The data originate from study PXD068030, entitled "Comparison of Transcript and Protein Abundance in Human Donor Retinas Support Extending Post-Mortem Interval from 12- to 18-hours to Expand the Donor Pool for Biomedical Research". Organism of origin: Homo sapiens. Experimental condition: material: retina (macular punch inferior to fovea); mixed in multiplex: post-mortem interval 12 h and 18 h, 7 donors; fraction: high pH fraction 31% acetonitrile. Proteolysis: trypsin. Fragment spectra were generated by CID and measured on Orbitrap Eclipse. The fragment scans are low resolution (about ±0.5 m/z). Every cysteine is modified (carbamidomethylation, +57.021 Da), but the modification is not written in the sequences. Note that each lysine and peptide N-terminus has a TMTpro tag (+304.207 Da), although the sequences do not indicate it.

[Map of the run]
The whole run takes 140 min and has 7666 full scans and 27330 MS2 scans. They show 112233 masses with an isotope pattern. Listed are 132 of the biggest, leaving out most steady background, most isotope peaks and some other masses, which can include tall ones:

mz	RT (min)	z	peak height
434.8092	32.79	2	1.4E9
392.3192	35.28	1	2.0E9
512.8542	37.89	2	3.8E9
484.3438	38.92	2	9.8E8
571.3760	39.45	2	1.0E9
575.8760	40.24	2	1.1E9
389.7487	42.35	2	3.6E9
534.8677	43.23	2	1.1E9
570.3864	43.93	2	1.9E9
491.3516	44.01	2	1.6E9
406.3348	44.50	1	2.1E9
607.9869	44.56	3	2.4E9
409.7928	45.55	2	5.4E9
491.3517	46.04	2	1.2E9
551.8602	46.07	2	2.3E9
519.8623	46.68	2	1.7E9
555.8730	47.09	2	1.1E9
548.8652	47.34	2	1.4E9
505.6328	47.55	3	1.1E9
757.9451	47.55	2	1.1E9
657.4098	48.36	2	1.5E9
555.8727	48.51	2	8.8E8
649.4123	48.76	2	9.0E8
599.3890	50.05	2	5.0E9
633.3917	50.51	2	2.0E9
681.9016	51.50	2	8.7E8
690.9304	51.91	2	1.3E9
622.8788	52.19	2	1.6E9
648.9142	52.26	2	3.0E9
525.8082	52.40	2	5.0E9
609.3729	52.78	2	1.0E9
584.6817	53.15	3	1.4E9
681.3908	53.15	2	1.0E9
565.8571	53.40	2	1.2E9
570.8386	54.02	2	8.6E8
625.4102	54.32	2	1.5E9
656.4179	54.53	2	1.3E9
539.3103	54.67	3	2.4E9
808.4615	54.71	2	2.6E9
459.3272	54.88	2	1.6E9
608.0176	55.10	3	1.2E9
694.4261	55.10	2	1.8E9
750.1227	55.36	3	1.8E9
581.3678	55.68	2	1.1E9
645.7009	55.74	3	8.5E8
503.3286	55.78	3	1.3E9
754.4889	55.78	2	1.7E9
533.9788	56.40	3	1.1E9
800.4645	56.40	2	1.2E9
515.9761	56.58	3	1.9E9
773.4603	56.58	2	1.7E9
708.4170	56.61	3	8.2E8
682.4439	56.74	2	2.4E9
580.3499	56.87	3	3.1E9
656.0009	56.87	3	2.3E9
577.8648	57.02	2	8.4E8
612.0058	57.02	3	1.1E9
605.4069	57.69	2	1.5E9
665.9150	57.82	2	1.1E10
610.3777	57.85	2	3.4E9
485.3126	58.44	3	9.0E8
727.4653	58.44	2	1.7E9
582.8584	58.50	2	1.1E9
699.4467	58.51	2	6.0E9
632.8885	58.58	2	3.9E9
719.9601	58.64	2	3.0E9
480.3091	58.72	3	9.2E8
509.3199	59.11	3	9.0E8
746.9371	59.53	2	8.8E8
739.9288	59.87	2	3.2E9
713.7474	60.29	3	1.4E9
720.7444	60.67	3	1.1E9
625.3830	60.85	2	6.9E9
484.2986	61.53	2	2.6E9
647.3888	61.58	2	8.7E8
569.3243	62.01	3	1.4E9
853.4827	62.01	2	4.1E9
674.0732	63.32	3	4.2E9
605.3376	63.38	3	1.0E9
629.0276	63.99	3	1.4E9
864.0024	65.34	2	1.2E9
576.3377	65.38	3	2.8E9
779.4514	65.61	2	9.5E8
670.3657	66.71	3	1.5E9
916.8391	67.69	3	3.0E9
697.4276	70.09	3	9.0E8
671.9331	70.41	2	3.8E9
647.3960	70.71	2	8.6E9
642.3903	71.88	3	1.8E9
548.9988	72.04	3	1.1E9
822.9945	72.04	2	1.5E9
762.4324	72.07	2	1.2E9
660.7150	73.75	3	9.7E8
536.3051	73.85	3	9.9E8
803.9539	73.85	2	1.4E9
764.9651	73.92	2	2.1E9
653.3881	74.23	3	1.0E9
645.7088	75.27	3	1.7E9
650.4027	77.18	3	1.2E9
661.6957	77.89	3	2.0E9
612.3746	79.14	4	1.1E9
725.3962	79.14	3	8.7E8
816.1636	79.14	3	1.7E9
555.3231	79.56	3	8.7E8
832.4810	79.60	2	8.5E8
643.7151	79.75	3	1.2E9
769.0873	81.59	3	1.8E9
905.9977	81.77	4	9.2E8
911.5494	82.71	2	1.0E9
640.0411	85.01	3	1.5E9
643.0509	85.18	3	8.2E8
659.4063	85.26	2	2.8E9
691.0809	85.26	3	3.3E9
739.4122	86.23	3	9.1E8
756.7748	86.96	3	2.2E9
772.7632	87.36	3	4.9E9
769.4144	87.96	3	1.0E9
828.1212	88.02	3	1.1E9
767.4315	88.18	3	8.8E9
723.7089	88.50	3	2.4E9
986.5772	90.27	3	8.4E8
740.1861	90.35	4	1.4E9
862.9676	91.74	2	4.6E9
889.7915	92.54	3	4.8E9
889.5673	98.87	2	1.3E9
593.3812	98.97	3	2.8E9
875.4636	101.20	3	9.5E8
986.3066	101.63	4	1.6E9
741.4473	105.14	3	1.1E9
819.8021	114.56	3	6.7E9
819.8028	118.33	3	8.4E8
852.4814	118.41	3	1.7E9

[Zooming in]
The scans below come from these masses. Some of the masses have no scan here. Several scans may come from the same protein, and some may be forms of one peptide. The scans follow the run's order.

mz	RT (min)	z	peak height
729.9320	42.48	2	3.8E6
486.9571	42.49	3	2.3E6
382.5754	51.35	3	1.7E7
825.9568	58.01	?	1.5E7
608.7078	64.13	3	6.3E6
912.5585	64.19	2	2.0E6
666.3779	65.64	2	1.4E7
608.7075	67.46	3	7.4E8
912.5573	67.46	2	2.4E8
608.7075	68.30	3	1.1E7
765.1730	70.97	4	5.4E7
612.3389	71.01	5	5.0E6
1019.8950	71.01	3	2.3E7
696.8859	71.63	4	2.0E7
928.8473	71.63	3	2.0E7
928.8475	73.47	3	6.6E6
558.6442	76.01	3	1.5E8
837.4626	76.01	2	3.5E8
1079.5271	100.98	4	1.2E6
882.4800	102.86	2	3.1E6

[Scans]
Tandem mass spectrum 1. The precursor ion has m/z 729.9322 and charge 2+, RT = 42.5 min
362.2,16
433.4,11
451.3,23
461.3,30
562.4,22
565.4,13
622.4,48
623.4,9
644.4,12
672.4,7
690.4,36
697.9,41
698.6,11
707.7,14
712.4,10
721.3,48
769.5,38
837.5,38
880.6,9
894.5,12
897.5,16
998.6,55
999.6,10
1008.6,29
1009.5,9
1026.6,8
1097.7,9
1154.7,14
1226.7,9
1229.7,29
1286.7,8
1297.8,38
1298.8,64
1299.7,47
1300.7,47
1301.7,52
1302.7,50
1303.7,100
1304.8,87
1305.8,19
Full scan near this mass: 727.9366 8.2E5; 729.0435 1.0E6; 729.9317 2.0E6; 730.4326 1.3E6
Identified fragments:
ion	m/z
y1	451.3
y2	565.4
y3	622.4
y4	769.5
y5	897.5
y6	998.6
y7	1097.7
b1	362.2
b2	461.3
b3	562.4
b4	690.4
b5	837.5
b6	894.5
b7	1008.6
y5-NH3	880.6
b4-H2O	672.4
a2 or y1-H2O	433.4
parent-H2O²⁺	721.3
y3 13C	623.4
y6 13C	999.6
b7 13C	1009.5
Peptide call: GVTQFGNK
Conf.: near certain, 99%
Source protein: Cleavage and polyadenylation specificity factor subunit 5 (NUDT21, O43809)

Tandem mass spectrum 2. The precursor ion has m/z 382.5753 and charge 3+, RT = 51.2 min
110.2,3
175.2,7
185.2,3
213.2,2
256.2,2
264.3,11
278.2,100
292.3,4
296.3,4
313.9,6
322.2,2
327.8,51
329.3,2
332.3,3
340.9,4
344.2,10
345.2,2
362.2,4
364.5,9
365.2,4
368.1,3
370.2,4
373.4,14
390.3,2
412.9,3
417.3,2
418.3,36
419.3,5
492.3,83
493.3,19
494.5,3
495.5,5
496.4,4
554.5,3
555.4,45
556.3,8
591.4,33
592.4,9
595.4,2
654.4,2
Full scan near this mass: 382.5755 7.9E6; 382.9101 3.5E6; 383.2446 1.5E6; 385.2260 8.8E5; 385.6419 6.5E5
Identified fragments:
ion	m/z
y1	175.2
y2	322.2
y4	492.3
y5	591.4
y5²⁺	296.3
y6²⁺	364.5
b1	418.3
b2	555.4
b2²⁺	278.2
b3	654.4
b3²⁺	327.8
b5²⁺	412.9
y3-NH3	362.2
immonium H	110.2
b1 13C	419.3
y4 13C	493.3
b2 13C	556.3
y5 13C	592.4
Peptide call: IHVLGFR
Conf.: near certain, 98%
Source protein: Interphotoreceptor matrix proteoglycan 1 (IMPG1, Q17R60)

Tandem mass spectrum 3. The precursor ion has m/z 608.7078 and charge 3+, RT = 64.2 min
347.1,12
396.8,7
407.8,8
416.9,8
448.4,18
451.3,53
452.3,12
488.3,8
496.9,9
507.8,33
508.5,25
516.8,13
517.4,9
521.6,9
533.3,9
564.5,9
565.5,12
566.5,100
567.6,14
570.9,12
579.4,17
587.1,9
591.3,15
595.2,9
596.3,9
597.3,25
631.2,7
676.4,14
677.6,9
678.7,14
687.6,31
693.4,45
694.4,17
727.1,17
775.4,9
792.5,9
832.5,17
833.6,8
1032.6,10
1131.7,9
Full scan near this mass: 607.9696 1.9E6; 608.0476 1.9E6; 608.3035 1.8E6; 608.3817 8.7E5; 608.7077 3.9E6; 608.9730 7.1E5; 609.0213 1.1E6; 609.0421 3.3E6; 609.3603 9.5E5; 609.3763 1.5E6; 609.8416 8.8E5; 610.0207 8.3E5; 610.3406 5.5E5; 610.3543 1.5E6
Identified fragments:
ion	m/z
y1	451.3
y2	579.4
y3	693.4
y4	792.5
y4²⁺	396.8
y6²⁺	496.9
b2	533.3
b5	832.5
b5²⁺	416.9
b7	1032.6
b7²⁺	516.8
b8	1131.7
b8²⁺	566.5
b10²⁺	687.6
y3-NH3	676.4
y4-NH3	775.4
b5-H2O²⁺	407.8
b7-H2O²⁺	507.8
y1 13C	452.3
y3 13C	694.4
b5 13C	833.6
Peptide call: VELSVSLVNQK
Conf.: near certain, 99%
Source protein: Interphotoreceptor matrix proteoglycan 1 (IMPG1, Q17R60)

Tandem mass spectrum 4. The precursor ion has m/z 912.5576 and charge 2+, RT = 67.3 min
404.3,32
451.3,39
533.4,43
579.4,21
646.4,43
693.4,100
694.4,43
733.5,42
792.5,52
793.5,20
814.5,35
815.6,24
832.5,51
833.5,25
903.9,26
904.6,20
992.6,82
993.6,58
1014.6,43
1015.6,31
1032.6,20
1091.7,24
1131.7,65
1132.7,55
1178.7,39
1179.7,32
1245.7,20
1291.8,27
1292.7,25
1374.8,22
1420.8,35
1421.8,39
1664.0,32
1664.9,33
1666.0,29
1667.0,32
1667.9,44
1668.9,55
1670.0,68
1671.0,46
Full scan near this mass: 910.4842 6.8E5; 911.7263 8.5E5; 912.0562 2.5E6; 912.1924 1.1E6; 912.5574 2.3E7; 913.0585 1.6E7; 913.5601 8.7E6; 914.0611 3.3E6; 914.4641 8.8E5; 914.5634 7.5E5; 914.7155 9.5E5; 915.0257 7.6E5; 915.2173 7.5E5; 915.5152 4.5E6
Same neutral mass as scan 3, in a different charge state, but 3 min later. Recurring here: that scan's b2, b5, b7, b8, y1, y2, y3 and y4.
Identified fragments:
ion	m/z
y1	451.3
y2	579.4
y3	693.4
y4	792.5
y6	992.6
y7	1091.7
y8	1178.7
y9	1291.8
y10	1420.8
b1	404.3
b2	533.4
b3	646.4
b4	733.5
b5	832.5
b7	1032.6
b8	1131.7
b9	1245.7
b5-H2O	814.5
b7-H2O	1014.6
y3 13C	694.4
y4 13C	793.5
b5-H2O 13C	815.6
b5 13C	833.5
y6 13C	993.6
b7-H2O 13C	1015.6
b8 13C	1132.7
y8 13C	1179.7
y9 13C	1292.7
y10 13C	1421.8
Peptide call: VELSVSLVNQK
Conf.: near certain, 99%
Source protein: Interphotoreceptor matrix proteoglycan 1 (IMPG1, Q17R60)

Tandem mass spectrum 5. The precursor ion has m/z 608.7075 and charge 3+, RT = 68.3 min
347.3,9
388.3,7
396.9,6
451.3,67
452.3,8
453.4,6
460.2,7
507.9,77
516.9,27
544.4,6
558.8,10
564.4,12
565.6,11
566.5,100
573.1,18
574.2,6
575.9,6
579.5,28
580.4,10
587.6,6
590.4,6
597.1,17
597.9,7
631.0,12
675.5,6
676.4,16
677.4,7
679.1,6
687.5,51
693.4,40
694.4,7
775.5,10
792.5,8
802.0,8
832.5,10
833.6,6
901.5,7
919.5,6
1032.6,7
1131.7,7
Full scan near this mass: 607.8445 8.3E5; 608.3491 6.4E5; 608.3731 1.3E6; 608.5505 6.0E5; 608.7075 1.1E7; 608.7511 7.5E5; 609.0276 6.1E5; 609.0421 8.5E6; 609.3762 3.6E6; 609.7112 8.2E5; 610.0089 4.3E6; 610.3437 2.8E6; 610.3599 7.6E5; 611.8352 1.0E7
The same neutral mass as scan 4, at another charge. Shared peaks include scan 4's b5, b7, b8, y1, y2, y3 and y4.
Identified fragments:
ion	m/z
y1	451.3
y2	579.5
y3	693.4
y3²⁺	347.3
y4	792.5
y4²⁺	396.9
b5	832.5
b6	919.5
b6²⁺	460.2
b7	1032.6
b7²⁺	516.9
b8	1131.7
b8²⁺	566.5
b10²⁺	687.5
y3-H2O	675.5
y3-NH3	676.4
y4-NH3	775.5
b6-H2O	901.5
b7-H2O²⁺	507.9
y1 13C	452.3
y2 13C	580.4
y3-NH3 13C	677.4
y3 13C	694.4
b5 13C	833.6
Peptide call: VELSVSLVNQK
Conf.: near certain, 99%
Source protein: Interphotoreceptor matrix proteoglycan 1 (IMPG1, Q17R60)

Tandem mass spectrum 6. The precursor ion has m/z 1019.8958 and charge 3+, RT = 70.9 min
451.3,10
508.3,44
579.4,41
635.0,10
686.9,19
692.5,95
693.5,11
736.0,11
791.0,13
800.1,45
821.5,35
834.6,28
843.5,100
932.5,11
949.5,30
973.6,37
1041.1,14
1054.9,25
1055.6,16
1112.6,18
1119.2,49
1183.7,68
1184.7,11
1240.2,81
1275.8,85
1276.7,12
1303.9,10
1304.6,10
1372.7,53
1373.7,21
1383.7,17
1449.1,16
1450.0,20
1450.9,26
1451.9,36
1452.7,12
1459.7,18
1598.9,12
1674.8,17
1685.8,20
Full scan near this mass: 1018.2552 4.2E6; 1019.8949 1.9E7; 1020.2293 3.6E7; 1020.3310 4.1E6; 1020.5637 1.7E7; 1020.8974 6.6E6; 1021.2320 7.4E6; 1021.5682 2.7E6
Identified fragments:
ion	m/z
y1	451.3
y2	508.3
y3	579.4
y4	692.5
y5	821.5
y6	949.5
y7	1112.6
y9	1372.7
y9²⁺	686.9
y10	1459.7
y12	1674.8
y18²⁺	1303.9
b6²⁺	635.0
b7	1383.7
b8²⁺	736.0
b9	1598.9
b9²⁺	800.1
b10	1685.8
b10²⁺	843.5
b12²⁺	973.6
b13²⁺	1054.9
b14²⁺	1119.2
b15²⁺	1183.7
b16²⁺	1240.2
b18²⁺	1304.6
y6-NH3	932.5
b9-H2O²⁺	791.0
b10-H2O²⁺	834.6
b17²⁺ or y8	1275.8
y4 13C	693.5
y9 13C	1373.7
Peptide call: FKAELADSQSPYYQELAGK
Conf.: near certain, 99%
Source protein: Interphotoreceptor matrix proteoglycan 1 (IMPG1, Q17R60)

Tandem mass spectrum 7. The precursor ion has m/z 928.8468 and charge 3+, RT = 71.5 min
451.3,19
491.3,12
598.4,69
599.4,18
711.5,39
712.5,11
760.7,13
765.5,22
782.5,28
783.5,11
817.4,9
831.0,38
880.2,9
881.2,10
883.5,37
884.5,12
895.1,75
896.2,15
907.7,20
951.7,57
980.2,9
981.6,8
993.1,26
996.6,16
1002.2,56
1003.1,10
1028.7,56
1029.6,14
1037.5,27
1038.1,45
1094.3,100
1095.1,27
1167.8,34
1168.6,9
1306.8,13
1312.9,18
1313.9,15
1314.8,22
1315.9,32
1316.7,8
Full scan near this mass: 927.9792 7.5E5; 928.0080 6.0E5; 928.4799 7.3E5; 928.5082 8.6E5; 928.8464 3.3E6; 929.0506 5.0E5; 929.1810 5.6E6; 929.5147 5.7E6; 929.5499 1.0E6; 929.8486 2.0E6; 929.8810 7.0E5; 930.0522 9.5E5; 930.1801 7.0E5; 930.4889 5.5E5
Identified fragments:
ion	m/z
y1	451.3
y2	598.4
y3	711.5
y4	782.5
y5	883.5
y6	996.6
b3	981.6
b3²⁺	491.3
b10²⁺	831.0
b11²⁺	895.1
b12²⁺	951.7
b13²⁺	1002.2
b14²⁺	1037.5
b15²⁺	1094.3
b16²⁺	1167.8
b13-H2O²⁺	993.1
b14-H2O²⁺	1028.7
b9²⁺ or y4-NH3	765.5
y2 13C	599.4
y3 13C	712.5
y4 13C	783.5
y5 13C	884.5
Peptide call: EKDGSSSTEMQLTAIFK
Conf.: near certain, 99%
Source protein: Interphotoreceptor matrix proteoglycan 1 (IMPG1, Q17R60)

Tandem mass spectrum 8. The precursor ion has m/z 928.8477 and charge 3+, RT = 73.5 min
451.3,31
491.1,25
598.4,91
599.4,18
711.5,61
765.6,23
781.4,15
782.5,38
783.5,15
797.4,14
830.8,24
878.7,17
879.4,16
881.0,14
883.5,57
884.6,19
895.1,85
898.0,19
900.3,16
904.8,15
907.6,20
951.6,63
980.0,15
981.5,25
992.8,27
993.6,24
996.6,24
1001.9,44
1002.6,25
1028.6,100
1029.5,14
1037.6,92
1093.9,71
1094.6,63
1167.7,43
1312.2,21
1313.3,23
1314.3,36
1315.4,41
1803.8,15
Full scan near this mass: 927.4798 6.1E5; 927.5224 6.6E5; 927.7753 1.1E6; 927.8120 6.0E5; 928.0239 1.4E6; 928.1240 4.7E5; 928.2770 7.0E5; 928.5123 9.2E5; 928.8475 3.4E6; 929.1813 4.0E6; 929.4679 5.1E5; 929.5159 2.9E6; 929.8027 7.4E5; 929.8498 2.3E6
Same precursor as scan 7, but 2 min later. The peaks in common include scan 7's b15²⁺, b16²⁺, y1, y2, y3, y4, y5 and y6.
Identified fragments:
ion	m/z
y1	451.3
y2	598.4
y3	711.5
y4	782.5
y5	883.5
y6	996.6
y14	1803.8
b3	981.5
b3²⁺	491.1
b9²⁺	765.6
b11²⁺	895.1
b12²⁺	951.6
b13²⁺	1001.9
b14²⁺	1037.6
b15²⁺	1093.9
b16²⁺	1167.7
b14-H2O²⁺	1028.6
b10²⁺ or y12²⁺	830.8
y2 13C	599.4
y4 13C	783.5
y5 13C	884.6
Peptide call: EKDGSSSTEMQLTAIFK
Conf.: near certain, 99%
Source protein: Interphotoreceptor matrix proteoglycan 1 (IMPG1, Q17R60)

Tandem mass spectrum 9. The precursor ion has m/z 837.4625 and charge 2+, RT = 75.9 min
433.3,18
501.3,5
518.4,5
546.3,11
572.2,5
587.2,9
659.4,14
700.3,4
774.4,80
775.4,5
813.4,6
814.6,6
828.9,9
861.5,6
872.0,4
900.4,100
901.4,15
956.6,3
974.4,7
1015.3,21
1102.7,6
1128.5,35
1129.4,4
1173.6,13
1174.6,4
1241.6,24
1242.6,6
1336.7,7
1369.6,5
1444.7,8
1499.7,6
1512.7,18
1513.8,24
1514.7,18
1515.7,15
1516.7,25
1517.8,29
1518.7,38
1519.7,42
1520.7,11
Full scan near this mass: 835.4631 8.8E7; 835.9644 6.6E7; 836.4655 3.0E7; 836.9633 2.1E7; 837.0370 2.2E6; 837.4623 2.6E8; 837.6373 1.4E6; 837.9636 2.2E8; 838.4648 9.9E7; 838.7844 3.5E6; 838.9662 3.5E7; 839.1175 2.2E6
Identified fragments:
ion	m/z
y3	501.3
y4	572.2
y5	700.3
y6	813.4
y7	900.4
y8	1015.3
y9	1128.5
y10	1241.6
b1	433.3
b2	546.3
b3	659.4
b4	774.4
b5	861.5
b6	974.4
b7	1102.7
b8	1173.6
b9	1336.7
b10	1499.7
b6-H2O	956.6
a2	518.4
b4 13C	775.4
y7 13C	901.4
y9 13C	1129.4
b8 13C	1174.6
y10 13C	1242.6
Peptide call: QILDSLQAYYR
Conf.: near certain, 99%
Source protein: Interphotoreceptor matrix proteoglycan 1 (IMPG1, Q17R60)

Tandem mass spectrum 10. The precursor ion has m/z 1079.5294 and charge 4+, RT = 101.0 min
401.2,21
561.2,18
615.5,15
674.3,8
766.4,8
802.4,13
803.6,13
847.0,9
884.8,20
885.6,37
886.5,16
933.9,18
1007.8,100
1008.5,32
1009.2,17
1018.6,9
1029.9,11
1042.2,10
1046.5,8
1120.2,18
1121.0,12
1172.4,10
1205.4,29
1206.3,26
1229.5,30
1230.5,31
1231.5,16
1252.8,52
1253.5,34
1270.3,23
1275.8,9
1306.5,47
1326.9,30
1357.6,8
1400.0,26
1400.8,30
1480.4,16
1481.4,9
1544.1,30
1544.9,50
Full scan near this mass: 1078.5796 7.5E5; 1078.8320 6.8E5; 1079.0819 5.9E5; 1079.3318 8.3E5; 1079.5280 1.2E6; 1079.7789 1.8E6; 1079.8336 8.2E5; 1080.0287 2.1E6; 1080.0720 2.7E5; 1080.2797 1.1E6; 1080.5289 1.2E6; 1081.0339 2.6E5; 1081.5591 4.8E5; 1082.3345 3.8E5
Identified fragments:
ion	m/z
y3	401.2
y4	561.2
y5	674.3
y6	802.4
y10	1229.5
y10²⁺	615.5
y11	1357.6
b9²⁺	885.6
b10²⁺	933.9
b11²⁺	1007.8
b13²⁺	1120.2
b15²⁺	1205.4
b18²⁺	1400.0
b20²⁺	1544.1
Peptide call: FPEKDWEDNPFPQGIELFCQPSGWQLCPER
Conf.: very likely, 90%
Source protein: Myotubularin-related protein 5 (SBF1, O95248)

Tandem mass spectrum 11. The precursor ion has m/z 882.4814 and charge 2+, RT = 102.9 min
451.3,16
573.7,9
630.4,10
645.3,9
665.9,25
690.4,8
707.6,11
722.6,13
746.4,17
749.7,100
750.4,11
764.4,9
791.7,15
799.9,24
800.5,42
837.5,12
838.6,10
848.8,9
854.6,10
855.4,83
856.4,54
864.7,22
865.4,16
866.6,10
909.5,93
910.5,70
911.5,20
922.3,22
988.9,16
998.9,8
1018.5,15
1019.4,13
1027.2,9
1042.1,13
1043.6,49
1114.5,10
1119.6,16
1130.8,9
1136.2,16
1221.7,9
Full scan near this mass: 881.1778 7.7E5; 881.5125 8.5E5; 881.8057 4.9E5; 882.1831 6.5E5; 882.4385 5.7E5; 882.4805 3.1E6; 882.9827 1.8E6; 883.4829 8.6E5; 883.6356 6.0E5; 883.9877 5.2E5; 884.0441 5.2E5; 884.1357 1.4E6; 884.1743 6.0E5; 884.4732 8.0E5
Identified fragments:
ion	m/z
y5	645.3
y7	855.4
y8	1018.5
b4	746.4
b5	909.5
b7	1119.6
y9-NH3	1114.5
y7 13C	856.4
b5 13C	910.5
Peptide call: TINLYPLTNYTF
Conf.: likely, 75%
Source protein: Cleavage and polyadenylation specificity factor subunit 5 (NUDT21, O43809), if the peptide is right

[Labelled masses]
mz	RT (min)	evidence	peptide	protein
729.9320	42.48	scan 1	GVTQFGNK	NUDT21
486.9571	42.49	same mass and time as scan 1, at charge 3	GVTQFGNK	NUDT21
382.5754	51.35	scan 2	IHVLGFR	IMPG1
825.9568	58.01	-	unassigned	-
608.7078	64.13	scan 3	VELSVSLVNQK	IMPG1
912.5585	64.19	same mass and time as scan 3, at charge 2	VELSVSLVNQK	IMPG1
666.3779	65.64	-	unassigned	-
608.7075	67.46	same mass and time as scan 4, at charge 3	VELSVSLVNQK	IMPG1
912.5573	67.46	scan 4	VELSVSLVNQK	IMPG1
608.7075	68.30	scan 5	VELSVSLVNQK	IMPG1
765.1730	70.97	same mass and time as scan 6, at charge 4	FKAELADSQSPYYQELAGK	IMPG1
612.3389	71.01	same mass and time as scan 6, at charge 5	FKAELADSQSPYYQELAGK	IMPG1
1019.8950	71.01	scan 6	FKAELADSQSPYYQELAGK	IMPG1
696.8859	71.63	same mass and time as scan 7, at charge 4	EKDGSSSTEMQLTAIFK	IMPG1
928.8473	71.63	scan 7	EKDGSSSTEMQLTAIFK	IMPG1
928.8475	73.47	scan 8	EKDGSSSTEMQLTAIFK	IMPG1
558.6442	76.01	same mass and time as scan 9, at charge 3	QILDSLQAYYR	IMPG1
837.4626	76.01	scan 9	QILDSLQAYYR	IMPG1
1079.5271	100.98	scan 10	FPEKDWEDNPFPQGIELFCQPSGWQLCPER	SBF1
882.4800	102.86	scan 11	TINLYPLTNYTF (uncertain)	NUDT21, if the peptide is right

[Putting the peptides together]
- Scans 2, 3, 4, 5, 6, 7, 8 and 9: 5 peptides of Interphotoreceptor matrix proteoglycan 1 (IMPG1, Q17R60). These scans cover residues 88-98, 236-265, 283-289 and 293-309 of its 797 residues.